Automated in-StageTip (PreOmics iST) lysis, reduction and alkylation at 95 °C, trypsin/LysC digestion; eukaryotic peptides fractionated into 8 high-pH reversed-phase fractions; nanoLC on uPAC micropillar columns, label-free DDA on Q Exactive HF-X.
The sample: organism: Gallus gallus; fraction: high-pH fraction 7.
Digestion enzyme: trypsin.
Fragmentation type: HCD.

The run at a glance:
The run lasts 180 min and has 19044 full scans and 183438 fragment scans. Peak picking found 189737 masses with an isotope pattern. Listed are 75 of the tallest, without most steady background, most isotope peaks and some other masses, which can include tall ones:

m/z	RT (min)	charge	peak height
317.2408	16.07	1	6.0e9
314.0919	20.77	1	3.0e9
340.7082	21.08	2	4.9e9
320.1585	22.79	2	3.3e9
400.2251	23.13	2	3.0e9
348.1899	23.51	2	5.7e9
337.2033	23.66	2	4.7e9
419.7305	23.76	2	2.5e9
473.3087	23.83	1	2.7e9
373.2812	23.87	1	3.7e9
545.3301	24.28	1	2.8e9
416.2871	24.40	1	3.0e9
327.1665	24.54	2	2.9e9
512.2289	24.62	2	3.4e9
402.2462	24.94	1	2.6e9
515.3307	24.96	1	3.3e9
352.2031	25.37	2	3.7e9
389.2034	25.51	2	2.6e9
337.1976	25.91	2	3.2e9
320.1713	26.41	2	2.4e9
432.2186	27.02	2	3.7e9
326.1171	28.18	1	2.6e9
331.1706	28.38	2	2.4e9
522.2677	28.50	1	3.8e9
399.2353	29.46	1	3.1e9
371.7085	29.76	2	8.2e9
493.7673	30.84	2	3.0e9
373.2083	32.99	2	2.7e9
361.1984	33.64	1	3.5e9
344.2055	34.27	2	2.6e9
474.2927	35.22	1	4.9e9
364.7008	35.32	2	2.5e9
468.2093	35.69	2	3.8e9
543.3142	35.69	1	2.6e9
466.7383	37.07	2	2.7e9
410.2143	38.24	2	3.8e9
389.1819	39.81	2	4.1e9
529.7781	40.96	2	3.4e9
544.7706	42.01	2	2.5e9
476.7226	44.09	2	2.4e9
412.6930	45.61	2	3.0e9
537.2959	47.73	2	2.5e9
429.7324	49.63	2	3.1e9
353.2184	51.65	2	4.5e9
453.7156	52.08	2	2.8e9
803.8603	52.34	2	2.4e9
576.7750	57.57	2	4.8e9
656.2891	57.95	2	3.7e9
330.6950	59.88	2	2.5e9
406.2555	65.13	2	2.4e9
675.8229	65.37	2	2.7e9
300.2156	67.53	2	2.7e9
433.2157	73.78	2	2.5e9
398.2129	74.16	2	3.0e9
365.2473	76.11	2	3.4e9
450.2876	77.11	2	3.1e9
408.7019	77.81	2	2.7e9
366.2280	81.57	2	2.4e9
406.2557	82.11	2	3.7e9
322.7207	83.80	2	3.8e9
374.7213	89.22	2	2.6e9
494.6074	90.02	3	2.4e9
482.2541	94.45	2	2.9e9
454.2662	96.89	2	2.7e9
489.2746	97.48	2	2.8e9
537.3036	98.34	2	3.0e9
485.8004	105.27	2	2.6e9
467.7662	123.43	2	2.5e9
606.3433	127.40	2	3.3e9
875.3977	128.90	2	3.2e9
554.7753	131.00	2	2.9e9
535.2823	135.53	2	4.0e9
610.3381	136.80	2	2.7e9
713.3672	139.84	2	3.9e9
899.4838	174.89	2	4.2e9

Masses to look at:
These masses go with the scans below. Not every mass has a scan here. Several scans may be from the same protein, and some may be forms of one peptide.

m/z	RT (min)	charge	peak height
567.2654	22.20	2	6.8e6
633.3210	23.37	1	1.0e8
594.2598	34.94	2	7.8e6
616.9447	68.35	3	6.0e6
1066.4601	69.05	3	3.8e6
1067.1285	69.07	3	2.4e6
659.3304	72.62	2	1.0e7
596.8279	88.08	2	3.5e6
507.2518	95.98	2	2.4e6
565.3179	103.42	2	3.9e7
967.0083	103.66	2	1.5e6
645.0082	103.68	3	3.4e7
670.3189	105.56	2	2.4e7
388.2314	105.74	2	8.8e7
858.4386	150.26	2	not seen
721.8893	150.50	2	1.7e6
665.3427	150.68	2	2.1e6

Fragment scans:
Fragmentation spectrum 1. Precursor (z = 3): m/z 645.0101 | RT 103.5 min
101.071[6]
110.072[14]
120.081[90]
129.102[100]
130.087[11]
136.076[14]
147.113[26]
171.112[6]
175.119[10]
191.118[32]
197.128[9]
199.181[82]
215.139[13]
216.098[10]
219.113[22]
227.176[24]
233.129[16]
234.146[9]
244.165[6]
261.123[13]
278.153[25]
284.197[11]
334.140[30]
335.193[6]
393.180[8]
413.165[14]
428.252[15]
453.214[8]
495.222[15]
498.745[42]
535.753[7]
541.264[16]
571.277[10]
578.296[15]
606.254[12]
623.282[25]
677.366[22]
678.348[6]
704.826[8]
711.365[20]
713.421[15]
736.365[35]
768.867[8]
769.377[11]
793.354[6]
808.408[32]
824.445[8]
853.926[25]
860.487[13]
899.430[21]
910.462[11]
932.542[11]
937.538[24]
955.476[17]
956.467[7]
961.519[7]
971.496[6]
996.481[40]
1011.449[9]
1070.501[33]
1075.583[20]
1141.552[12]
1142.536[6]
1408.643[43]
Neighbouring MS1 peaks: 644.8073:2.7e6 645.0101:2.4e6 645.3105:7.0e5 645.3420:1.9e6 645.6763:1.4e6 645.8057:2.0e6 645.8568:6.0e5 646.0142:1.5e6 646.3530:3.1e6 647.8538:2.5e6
Top hit: IIGLKPEGEPYIQC[Carbamidomethyl]TSK
Estimated probability: 99%
Other contenders: none in contention
What each peak is: 147.113 [y1]; 234.146 [y2]; 335.193 [y3]; 495.222 [y4]; 623.282 [y5]; 736.365 [y6]; 899.430 [y7]; 996.481 [y8]; 498.745 [y8 2+]; 1408.643 [y12]; 704.826 [y12 2+]; 768.867 [y13 2+]; 853.926 [y15 2+]; 910.462 [y16 2+]; 227.176 [b2]; 284.197 [b3]; 937.538 [b9]; 129.102 [y1-H2O]; 130.087 [y1-NH3]; 606.254 [y5-NH3]; 199.181 [a2]; 413.165 [int. PEGE]; 101.071 [immonium Q]; 136.076 [immonium Y]

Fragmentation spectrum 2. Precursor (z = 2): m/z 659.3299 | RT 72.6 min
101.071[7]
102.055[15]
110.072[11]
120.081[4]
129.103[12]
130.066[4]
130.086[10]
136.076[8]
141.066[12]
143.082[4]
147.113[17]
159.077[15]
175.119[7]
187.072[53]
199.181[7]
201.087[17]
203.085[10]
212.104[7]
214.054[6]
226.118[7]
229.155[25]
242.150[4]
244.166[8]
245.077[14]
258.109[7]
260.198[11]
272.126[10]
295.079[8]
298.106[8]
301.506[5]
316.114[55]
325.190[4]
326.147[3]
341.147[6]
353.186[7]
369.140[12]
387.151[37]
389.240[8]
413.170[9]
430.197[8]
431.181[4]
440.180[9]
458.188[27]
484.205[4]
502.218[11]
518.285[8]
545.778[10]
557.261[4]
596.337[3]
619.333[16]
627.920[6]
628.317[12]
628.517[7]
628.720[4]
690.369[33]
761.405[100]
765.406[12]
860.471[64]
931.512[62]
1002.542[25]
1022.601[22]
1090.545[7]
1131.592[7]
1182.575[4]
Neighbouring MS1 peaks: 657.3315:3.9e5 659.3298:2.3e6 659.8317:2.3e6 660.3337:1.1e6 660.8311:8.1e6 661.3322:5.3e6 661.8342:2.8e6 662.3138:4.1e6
Top hit: ADEAAVAATEEIK
Estimated probability: 99%
Other contenders: none in contention
What each peak is: 147.113 [y1]; 260.198 [y2]; 389.240 [y3]; 518.285 [y4]; 619.333 [y5]; 690.369 [y6]; 761.405 [y7]; 860.471 [y8]; 931.512 [y9]; 1002.542 [y10]; 1131.592 [y11]; 187.072 [b2]; 316.114 [b3]; 387.151 [b4]; 458.188 [b5]; 557.261 [b6]; 129.103 [y1-H2O]; 130.086 [y1-NH3]; 298.106 [b3-H2O]; 369.140 [b4-H2O]; 440.180 [b5-H2O]; 159.077 [a2]; 430.197 [a5]; 143.082 [int. AA]; 201.087 [int. EA]; 242.150 [int. AAV]; 245.077 [int. DE]; 272.126 [int. EAA]; 431.181 [int. ATEE]; 102.055 [immonium E]

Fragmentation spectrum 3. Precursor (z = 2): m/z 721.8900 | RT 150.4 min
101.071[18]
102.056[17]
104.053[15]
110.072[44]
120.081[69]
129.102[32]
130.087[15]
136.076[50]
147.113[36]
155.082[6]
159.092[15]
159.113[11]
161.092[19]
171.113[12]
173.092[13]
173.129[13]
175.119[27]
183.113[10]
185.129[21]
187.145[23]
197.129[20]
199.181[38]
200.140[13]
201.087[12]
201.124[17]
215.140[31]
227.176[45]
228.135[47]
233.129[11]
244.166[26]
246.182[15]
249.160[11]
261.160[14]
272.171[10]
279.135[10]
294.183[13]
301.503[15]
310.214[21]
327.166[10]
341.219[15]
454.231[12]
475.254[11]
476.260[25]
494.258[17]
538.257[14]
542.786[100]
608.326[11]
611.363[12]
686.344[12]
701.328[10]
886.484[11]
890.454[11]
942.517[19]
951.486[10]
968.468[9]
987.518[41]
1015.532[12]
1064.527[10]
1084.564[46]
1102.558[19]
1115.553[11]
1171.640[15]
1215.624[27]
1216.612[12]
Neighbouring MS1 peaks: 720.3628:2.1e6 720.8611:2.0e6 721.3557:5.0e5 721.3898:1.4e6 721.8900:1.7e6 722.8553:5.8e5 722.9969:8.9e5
Top hit: INLSEFQHVISR
Estimated probability: 99%
Other contenders: none in contention
What each peak is: 175.119 [y1]; 611.363 [y5]; 886.484 [y7]; 1015.532 [y8]; 1102.558 [y9]; 608.326 [y10 2+]; 228.135 [b2]; 341.219 [b3]; 1084.564 [y9-H2O]; 542.786 [y9-H2O 2+]; 686.344 [b6-H2O]; 200.140 [a2]; 101.071 [immonium Q]; 102.056 [immonium E]; 110.072 [immonium H]; 120.081 [immonium F]

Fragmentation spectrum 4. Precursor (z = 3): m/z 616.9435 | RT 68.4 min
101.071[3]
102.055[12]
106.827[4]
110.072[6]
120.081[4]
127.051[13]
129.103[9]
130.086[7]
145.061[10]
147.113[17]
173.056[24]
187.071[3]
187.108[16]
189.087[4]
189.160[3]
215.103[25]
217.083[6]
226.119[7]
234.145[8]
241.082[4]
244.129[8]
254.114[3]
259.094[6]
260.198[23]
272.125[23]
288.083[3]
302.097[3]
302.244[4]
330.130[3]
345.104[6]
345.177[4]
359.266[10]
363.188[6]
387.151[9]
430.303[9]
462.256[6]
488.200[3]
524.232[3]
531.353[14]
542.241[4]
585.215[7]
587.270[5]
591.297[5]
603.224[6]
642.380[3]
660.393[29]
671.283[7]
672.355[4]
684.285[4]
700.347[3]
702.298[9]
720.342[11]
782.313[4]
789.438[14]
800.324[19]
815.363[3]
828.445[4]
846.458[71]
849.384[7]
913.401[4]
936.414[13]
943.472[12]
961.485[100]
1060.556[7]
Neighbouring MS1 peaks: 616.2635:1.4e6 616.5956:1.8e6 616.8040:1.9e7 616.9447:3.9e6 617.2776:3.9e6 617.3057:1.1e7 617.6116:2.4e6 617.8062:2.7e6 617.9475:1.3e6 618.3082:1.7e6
Top hit: TMHTAEELSEEEVESK
Estimated probability: 99%
Other contenders: none in contention
What each peak is: 147.113 [y1]; 234.145 [y2]; 363.188 [y3]; 462.256 [y4]; 591.297 [y5]; 720.342 [y6]; 849.384 [y7]; 936.414 [y8]; 542.241 [b5]; 671.283 [b6]; 800.324 [b7]; 913.401 [b8]; 129.103 [y1-H2O]; 130.086 [y1-NH3]; 345.177 [y3-H2O]; 524.232 [b5-H2O]; 782.313 [b7-H2O]; 102.055 [immonium E]; 110.072 [immonium H]
Likely interfering peptide: GDVDGEETAVLK, 2+, precursor 616.80. Ions: 173.056 [b2]; 260.198 [y2]; 272.125 [b3]; 359.266 [y3]; 387.151 [b4]; 430.303 [y4]; 531.353 [y5]; 660.393 [y6]; 789.438 [y7]; 846.458 [y8]; 961.485 [y9]; 1060.556 [y10]

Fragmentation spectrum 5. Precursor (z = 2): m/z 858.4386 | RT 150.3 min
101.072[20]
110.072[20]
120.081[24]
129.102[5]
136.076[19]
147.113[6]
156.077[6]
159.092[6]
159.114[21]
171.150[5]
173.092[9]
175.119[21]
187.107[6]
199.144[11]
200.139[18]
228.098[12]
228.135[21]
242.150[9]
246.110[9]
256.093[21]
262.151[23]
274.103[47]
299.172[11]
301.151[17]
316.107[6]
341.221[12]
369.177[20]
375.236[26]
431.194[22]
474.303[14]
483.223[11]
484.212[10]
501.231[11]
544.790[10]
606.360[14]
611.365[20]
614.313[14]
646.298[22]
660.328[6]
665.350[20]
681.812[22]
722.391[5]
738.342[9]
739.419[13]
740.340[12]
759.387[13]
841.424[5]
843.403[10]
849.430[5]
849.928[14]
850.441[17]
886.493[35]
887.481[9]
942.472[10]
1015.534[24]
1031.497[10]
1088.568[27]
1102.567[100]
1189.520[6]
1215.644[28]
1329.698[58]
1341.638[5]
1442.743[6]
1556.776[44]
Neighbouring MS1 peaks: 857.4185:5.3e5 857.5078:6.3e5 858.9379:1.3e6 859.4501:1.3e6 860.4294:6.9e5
Compared with scan 3, the neutral mass is about 273.10 Da heavier. The peaks in common include scan 3's y1, y5, y7, y8 and y9. Shifted by that mass: scan 3's b2 to 501.231 (b5 here), b3 to 614.313 (b6 here).
Top hit: DGTINLSEFQHVISR
Estimated probability: 99%
Other contenders: none in contention
What each peak is: 175.119 [y1]; 262.151 [y2]; 375.236 [y3]; 474.303 [y4]; 611.365 [y5]; 739.419 [y6]; 886.493 [y7]; 1015.534 [y8]; 1102.567 [y9]; 1215.644 [y10]; 1329.698 [y11]; 665.350 [y11 2+]; 274.103 [b3]; 501.231 [b5]; 614.313 [b6]; 1341.638 [b12]; 722.391 [y6-NH3]; 256.093 [b3-H2O]; 369.177 [b4-H2O]; 483.223 [b5-H2O]; 484.212 [b5-NH3]; 246.110 [a3]; 849.430 [parent-H2O 2+]; 849.928 [parent-NH3 2+]; 200.139 [int. IN-CO]; 228.135 [int. IN]; 341.221 [int. INL]; 101.072 [immonium Q]; 110.072 [immonium H]; 120.081 [immonium F]

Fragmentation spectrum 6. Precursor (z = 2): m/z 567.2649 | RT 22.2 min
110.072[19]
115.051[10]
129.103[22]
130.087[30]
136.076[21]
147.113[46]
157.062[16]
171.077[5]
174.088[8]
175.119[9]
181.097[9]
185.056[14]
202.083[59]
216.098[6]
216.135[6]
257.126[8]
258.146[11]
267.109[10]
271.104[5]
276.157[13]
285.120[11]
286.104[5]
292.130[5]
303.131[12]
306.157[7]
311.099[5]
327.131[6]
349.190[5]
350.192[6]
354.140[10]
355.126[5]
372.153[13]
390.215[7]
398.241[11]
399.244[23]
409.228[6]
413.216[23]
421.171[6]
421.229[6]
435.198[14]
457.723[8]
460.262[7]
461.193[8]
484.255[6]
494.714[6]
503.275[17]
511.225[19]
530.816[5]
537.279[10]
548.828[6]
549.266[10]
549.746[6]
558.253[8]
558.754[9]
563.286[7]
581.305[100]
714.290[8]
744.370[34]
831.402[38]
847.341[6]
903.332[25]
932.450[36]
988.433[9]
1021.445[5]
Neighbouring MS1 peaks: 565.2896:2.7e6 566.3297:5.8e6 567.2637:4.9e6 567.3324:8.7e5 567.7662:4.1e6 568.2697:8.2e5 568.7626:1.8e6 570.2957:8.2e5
Top hit: SNTSYPAHEK
Estimated probability: 99%
Other contenders: none in contention
What each peak is: 147.113 [y1]; 276.157 [y2]; 413.216 [y3]; 484.255 [y4]; 581.305 [y5]; 744.370 [y6]; 831.402 [y7]; 932.450 [y8]; 202.083 [b2]; 303.131 [b3]; 129.103 [y1-H2O]; 130.087 [y1-NH3]; 258.146 [y2-H2O]; 457.723 [y8-H2O 2+]; 185.056 [b2-NH3]; 285.120 [b3-H2O]; 286.104 [b3-NH3]; 372.153 [b4-H2O]; 174.088 [a2]; 558.754 [parent-NH3 2+]; 216.098 [int. NT]; 267.109 [int. HE]; 306.157 [int. PAH]; 435.198 [int. PAHE]; 110.072 [immonium H]; 136.076 [immonium Y]

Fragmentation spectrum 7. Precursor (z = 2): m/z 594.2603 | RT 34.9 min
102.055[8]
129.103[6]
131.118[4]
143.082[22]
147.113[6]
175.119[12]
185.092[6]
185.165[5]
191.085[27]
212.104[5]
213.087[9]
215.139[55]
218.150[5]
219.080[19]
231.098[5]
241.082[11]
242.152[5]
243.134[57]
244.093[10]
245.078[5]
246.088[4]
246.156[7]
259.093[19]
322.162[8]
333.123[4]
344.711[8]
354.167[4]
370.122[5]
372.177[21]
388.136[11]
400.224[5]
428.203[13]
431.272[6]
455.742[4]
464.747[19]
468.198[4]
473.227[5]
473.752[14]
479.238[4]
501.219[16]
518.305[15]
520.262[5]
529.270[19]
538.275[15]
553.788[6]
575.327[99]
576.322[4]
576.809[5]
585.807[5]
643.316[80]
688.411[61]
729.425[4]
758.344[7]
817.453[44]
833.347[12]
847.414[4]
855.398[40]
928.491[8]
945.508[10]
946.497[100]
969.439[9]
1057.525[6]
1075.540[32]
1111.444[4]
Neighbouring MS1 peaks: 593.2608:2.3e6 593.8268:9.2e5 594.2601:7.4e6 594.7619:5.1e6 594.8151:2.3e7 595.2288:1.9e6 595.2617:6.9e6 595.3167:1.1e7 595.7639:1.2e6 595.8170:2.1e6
Top hit: SMNPDPEQNR
Estimated probability: 99%
Other contenders: none in contention
What each peak is: 175.119 [y1]; 643.316 [y5]; 322.162 [y5 2+]; 758.344 [y6]; 855.398 [y7]; 428.203 [y7 2+]; 969.439 [y8]; 219.080 [b2]; 333.123 [b3]; 191.085 [a2]; 102.055 [immonium E]

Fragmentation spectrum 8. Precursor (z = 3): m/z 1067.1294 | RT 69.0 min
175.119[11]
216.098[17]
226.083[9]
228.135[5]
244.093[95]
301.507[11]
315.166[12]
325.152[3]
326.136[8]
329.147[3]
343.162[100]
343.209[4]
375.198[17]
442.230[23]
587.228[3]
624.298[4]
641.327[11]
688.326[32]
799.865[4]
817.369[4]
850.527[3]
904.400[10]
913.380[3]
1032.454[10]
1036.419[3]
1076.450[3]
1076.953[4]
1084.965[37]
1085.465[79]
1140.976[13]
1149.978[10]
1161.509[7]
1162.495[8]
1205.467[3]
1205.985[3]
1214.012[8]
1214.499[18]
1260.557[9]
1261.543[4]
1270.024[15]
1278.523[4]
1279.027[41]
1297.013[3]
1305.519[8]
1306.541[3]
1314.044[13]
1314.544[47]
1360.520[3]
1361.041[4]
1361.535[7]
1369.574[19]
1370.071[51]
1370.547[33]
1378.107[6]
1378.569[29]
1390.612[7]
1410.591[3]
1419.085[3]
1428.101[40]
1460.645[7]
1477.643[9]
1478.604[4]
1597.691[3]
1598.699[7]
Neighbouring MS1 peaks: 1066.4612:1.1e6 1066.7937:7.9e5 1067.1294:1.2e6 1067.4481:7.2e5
Top hit: NEVVQAEEEPC[Carbamidomethyl]GEQ[Deamidated]HAEVEQSEPTDAER picked at isotope +2
Estimated probability: 80%
Other contenders: none in contention
What each peak is: 175.119 [y1]; 375.198 [y3]; 688.326 [y6]; 817.369 [y7]; 904.400 [y8]; 1032.454 [y9]; 1161.509 [y10]; 1260.557 [y11]; 1460.645 [y13]; 1597.691 [y14]; 1085.465 [y19 2+]; 1149.978 [y20 2+]; 1214.499 [y21 2+]; 1279.027 [y22 2+]; 1314.544 [y23 2+]; 1378.569 [y24 2+]; 1428.101 [y25 2+]; 1477.643 [y26 2+]; 244.093 [b2]; 343.162 [b3]; 442.230 [b4]; 641.327 [b6]; 1076.450 [y19-H2O 2+]; 1076.953 [y19-NH3 2+]; 1140.976 [y20-H2O 2+]; 1205.985 [y21-NH3 2+]; 1270.024 [y22-H2O 2+]; 1305.519 [y23-H2O 2+]; 1369.574 [y24-H2O 2+]; 1370.071 [y24-NH3 2+]; 1419.085 [y25-H2O 2+]; 226.083 [b2-H2O]; 325.152 [b3-H2O]; 326.136 [b3-NH3]; 624.298 [b6-NH3]; 216.098 [a2]; 315.166 [a3]; 228.135 [int. VQ]; 329.147 [int. QAE]; 1598.699 [y14 M+1]

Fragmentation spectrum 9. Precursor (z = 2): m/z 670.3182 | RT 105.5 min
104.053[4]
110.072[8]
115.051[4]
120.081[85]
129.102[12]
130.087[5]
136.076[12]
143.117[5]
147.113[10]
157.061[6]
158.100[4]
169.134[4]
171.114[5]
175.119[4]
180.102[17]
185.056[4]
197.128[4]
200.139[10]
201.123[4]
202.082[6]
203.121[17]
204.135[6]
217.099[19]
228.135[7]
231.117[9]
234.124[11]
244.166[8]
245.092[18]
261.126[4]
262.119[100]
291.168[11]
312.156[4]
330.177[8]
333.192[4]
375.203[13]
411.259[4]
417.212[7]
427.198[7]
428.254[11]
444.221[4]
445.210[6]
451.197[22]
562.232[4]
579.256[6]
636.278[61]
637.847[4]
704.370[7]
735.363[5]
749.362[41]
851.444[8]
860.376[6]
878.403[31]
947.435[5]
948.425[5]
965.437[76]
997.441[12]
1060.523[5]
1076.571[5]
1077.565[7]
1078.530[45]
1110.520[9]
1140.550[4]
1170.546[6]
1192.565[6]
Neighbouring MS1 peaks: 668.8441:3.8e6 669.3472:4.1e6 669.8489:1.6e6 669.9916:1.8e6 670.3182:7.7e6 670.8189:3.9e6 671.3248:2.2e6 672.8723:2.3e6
Top hit: FNLSELGQC[Carbamidomethyl]SGK
Estimated probability: 99%
Other contenders: none in contention
What each peak is: 147.113 [y1]; 204.135 [y2]; 291.168 [y3]; 451.197 [y4]; 579.256 [y5]; 636.278 [y6]; 749.362 [y7]; 878.403 [y8]; 965.437 [y9]; 1078.530 [y10]; 1192.565 [y11]; 262.119 [b2]; 375.203 [b3]; 129.102 [y1-H2O]; 130.087 [y1-NH3]; 562.232 [y5-NH3]; 947.435 [y9-H2O]; 245.092 [b2-NH3]; 444.221 [b4-H2O]; 445.210 [b4-NH3]; 234.124 [a2]; 143.117 [int. LG-CO]; 171.114 [int. LG]; 200.139 [int. NL-CO]; 201.123 [int. LS]; 228.135 [int. NL]; 120.081 [immonium F]

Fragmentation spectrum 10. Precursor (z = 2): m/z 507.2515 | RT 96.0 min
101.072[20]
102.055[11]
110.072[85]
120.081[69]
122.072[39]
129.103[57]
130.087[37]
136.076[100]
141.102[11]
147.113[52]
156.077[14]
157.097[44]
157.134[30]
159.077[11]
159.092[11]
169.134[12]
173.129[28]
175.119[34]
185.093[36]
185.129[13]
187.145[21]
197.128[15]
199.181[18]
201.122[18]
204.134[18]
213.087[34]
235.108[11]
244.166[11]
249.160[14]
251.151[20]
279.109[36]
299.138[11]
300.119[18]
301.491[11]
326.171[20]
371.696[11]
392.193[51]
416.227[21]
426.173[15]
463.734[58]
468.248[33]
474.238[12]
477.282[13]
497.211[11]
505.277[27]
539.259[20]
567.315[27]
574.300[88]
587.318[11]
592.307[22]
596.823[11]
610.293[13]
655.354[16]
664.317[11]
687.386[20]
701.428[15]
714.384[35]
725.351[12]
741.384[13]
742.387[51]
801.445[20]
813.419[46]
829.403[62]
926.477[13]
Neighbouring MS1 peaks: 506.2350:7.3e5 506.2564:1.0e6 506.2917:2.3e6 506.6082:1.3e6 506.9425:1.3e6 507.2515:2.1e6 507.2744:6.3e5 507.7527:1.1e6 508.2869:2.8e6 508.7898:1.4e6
Top hit: SPDFVSSFK
Estimated probability: 99%
Other contenders: none in contention
What each peak is: 147.113 [y1]; 468.248 [y4]; 567.315 [y5]; 714.384 [y6]; 829.403 [y7]; 463.734 [y8 2+]; 185.093 [b2]; 300.119 [b3]; 129.103 [y1-H2O]; 130.087 [y1-NH3]; 157.097 [a2]; 120.081 [immonium F]

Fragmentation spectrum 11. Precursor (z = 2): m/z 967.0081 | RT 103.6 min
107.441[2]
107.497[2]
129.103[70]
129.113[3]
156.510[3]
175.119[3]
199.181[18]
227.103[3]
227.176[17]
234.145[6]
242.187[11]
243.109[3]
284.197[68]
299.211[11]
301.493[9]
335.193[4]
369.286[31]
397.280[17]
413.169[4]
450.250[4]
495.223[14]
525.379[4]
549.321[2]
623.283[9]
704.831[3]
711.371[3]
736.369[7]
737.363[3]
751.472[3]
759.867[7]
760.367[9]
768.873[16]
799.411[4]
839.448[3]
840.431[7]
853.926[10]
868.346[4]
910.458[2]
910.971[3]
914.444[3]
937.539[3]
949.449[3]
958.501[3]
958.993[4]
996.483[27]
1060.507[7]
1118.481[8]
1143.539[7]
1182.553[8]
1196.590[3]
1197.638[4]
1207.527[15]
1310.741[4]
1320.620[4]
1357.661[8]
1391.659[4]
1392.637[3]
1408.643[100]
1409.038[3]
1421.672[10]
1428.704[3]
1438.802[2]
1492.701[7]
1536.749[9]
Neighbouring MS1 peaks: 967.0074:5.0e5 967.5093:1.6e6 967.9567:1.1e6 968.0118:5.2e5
Same neutral mass as scan 1, in a different charge state and at about the same time. The peaks in common include scan 1's y5, y6, y8, y12, y12 2+, y13 2+, y15 2+ and y16 2+.
Top hit: IIGLKPEGEPYIQC[Carbamidomethyl]TSK
Estimated probability: 99%
Other contenders: none in contention
What each peak is: 234.145 [y2]; 335.193 [y3]; 495.223 [y4]; 623.283 [y5]; 736.369 [y6]; 996.483 [y8]; 1182.553 [y10]; 1408.643 [y12]; 704.831 [y12 2+]; 1536.749 [y13]; 768.873 [y13 2+]; 853.926 [y15 2+]; 910.458 [y16 2+]; 227.176 [b2]; 284.197 [b3]; 397.280 [b4]; 525.379 [b5]; 751.472 [b7]; 937.539 [b9]; 1197.638 [b11]; 1310.741 [b12]; 1438.802 [b13]; 129.103 [y1-H2O]; 759.867 [y13-H2O 2+]; 760.367 [y13-NH3 2+]; 199.181 [a2]; 369.286 [a4]; 958.501 [parent-NH3 2+]; 227.103 [int. PE]; 242.187 [int. LK]; 299.211 [int. GLK]; 413.169 [int. PEGE]

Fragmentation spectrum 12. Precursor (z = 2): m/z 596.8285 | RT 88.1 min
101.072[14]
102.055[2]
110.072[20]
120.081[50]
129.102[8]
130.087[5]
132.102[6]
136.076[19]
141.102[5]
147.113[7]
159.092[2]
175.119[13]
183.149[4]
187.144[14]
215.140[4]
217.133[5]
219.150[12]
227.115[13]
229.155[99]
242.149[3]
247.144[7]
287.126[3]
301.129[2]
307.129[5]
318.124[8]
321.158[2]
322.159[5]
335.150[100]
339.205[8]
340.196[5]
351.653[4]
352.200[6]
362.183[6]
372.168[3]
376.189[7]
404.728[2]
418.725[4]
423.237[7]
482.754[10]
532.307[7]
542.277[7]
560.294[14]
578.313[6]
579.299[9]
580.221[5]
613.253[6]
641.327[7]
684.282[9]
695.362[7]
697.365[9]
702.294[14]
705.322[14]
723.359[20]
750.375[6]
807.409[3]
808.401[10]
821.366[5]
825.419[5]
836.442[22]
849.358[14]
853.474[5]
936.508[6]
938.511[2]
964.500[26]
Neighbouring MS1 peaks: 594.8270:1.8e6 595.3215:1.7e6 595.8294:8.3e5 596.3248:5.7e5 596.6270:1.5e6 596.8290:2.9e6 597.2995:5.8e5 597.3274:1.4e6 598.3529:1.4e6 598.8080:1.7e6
Top hit: TLHAHYLQPL
Estimated probability: 99%
Other contenders: none in contention
What each peak is: 132.102 [y1]; 229.155 [y2]; 215.140 [b2]; 352.200 [b3]; 423.237 [b4]; 560.294 [b5]; 723.359 [b6]; 362.183 [b6 2+]; 836.442 [b7]; 418.725 [b7 2+]; 964.500 [b8]; 482.754 [b8 2+]; 339.205 [y3-H2O]; 187.144 [a2]; 695.362 [a6]; 936.508 [a8]; 372.168 [int. AHY]; 542.277 [int. HYLQ]; 101.072 [immonium Q]; 110.072 [immonium H]; 136.076 [immonium Y]

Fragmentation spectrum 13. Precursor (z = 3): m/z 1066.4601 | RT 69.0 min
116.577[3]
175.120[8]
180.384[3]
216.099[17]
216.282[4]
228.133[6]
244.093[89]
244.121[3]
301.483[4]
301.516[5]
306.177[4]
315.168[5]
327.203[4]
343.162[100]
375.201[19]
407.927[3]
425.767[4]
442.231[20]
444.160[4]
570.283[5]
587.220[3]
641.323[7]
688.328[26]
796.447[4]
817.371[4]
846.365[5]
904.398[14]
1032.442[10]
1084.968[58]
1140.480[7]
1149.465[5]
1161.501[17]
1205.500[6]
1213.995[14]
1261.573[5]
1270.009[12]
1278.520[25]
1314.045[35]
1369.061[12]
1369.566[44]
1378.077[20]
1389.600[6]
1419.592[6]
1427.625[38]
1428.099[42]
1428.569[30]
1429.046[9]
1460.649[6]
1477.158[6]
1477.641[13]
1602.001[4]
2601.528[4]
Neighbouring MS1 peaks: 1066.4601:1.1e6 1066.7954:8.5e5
Top hit: NEVVQAEEEPC[Carbamidomethyl]GEQHAEVEQSEPTDAER picked at isotope +1
Estimated probability: 99%
Other contenders: none in contention
What each peak is: 175.120 [y1]; 375.201 [y3]; 688.328 [y6]; 817.371 [y7]; 904.398 [y8]; 1032.442 [y9]; 1161.501 [y10]; 1389.600 [y12]; 1460.649 [y13]; 1084.968 [y19 2+]; 1149.465 [y20 2+]; 1213.995 [y21 2+]; 1278.520 [y22 2+]; 1314.045 [y23 2+]; 1378.077 [y24 2+]; 1427.625 [y25 2+]; 1477.158 [y26 2+]; 244.093 [b2]; 343.162 [b3]; 442.231 [b4]; 570.283 [b5]; 641.323 [b6]; 1140.480 [y20-H2O 2+]; 1205.500 [y21-NH3 2+]; 1270.009 [y22-NH3 2+]; 1369.061 [y24-H2O 2+]; 1369.566 [y24-NH3 2+]; 216.099 [a2]; 315.168 [a3]; 228.133 [int. VQ]; 327.203 [int. VVQ]

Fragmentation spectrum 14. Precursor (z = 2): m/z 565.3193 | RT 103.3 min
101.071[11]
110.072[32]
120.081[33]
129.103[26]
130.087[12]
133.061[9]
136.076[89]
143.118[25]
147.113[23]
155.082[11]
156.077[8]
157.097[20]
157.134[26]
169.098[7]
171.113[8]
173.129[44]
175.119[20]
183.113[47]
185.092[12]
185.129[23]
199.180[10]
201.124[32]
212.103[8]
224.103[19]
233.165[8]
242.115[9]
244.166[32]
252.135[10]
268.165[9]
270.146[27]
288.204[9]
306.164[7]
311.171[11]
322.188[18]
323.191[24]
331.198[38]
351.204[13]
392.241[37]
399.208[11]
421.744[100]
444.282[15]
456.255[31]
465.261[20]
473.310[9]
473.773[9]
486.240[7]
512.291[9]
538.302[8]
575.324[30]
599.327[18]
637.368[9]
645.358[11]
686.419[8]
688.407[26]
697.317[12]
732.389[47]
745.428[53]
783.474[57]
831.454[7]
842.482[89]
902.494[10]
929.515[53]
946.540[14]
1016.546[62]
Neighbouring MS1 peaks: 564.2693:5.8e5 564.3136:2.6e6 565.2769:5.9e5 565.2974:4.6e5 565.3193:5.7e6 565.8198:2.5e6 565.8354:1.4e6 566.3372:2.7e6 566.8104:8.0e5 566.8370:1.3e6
Top hit: ISSPGLMISPK
Estimated probability: 99%
Other contenders: none in contention
What each peak is: 147.113 [y1]; 244.166 [y2]; 331.198 [y3]; 444.282 [y4]; 575.324 [y5]; 688.407 [y6]; 745.428 [y7]; 842.482 [y8]; 421.744 [y8 2+]; 929.515 [y9]; 465.261 [y9 2+]; 1016.546 [y10]; 201.124 [b2]; 129.103 [y1-H2O]; 130.087 [y1-NH3]; 456.255 [y9-H2O 2+]; 183.113 [b2-H2O]; 270.146 [b3-H2O]; 173.129 [a2]; 143.118 [int. GL-CO]; 155.082 [int. PG]; 157.097 [int. SP-CO]; 171.113 [int. GL]; 185.092 [int. SP]; 224.103 [int. SPG-H2O]; 242.115 [int. SPG]; 268.165 [int. PGL]; 399.208 [int. PGLM]; 512.291 [int. PGLMI]; 599.327 [int. PGLMIS]

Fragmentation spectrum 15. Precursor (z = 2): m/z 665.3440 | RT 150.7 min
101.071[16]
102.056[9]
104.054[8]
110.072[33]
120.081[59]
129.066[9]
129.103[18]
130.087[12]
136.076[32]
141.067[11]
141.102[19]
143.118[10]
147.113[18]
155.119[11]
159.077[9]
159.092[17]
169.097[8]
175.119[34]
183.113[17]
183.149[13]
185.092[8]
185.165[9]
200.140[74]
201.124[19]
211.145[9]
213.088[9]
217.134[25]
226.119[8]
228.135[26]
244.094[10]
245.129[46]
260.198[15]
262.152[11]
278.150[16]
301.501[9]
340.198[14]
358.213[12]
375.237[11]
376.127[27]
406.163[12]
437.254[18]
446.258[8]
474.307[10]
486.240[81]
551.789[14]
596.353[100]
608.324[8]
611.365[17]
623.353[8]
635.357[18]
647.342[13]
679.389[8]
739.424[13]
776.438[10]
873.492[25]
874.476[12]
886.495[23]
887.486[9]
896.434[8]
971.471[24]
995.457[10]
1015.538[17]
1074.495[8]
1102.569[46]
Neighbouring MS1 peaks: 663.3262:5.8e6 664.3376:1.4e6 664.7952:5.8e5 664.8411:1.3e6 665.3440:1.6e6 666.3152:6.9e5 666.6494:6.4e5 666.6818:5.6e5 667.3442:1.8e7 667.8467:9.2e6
Relative to scan 3, the neutral mass is about 113.09 Da lighter. Recurring here: that scan's y1, y5, y7, y8, y9 and y10 2+.
Top hit: NLSEFQHVISR
Estimated probability: 90%
Other contenders: none in contention
What each peak is: 175.119 [y1]; 262.152 [y2]; 375.237 [y3]; 474.307 [y4]; 611.365 [y5]; 739.424 [y6]; 886.495 [y7]; 1015.538 [y8]; 1102.569 [y9]; 551.789 [y9 2+]; 608.324 [y10 2+]; 228.135 [b2]; 245.129 [y2-NH3]; 358.213 [y3-NH3]; 200.140 [a2]; 437.254 [int. HVIS]; 101.071 [immonium Q]; 102.056 [immonium E]; 110.072 [immonium H]; 120.081 [immonium F]

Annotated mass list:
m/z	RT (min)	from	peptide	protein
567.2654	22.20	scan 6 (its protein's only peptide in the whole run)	SNTSYPAHEK	CENPT (rests on one peptide)
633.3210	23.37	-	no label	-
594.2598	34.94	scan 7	SMNPDPEQNR	MORC1
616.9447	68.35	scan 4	TMHTAEELSEEEVESK	MORC1
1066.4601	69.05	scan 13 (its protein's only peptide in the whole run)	NEVVQAEEEPC[Carbamidomethyl]GEQHAEVEQSEPTDAER picked at isotope +1	E4F1 (rests on one peptide)
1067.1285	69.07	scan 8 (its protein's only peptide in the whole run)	NEVVQAEEEPC[Carbamidomethyl]GEQ[Deamidated]HAEVEQSEPTDAER picked at isotope +2 (uncertain)	E4F1, if the peptide is right (rests on one peptide)
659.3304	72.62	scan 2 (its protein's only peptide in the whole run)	ADEAAVAATEEIK	E4F1 (rests on one peptide)
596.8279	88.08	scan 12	TLHAHYLQPL	ATP1B3
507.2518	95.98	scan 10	SPDFVSSFK	CIB1
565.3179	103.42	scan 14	ISSPGLMISPK	ATP1B3
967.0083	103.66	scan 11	IIGLKPEGEPYIQC[Carbamidomethyl]TSK	ATP1B3
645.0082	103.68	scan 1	IIGLKPEGEPYIQC[Carbamidomethyl]TSK	ATP1B3
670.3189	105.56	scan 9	FNLSELGQC[Carbamidomethyl]SGK	ATP1B3
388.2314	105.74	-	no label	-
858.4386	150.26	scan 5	DGTINLSEFQHVISR	CIB1
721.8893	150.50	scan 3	INLSEFQHVISR	CIB1
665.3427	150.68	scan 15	NLSEFQHVISR	CIB1

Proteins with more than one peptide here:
- Scans 1, 9, 11, 12 and 14: 4 peptides of Sodium/potassium-transporting ATPase subunit beta-3 (ATP1B3, P33879). These scans cover residues 76-86, 147-158, 179-195 and 222-231 of its 280 residues.
- Scans 2 and 13: 2 peptides of Transcription factor E4F1 (E4F1, A0A8V0ZC00). These scans cover residues 382-422 of its 781 residues. Scan 8 may belong here too.
- Scans 3, 5, 10 and 15: 4 peptides of Calcium and integrin binding family member 1 (CIB1, A0A8V0X4C5). These scans cover residues 255-278 of its 281 residues.
- Scans 4 and 7: 2 peptides of MORC family CW-type zinc finger 1 (MORC1, A0A8V0ZMR2). These scans cover residues 540-549 and 753-768 of its 1039 residues.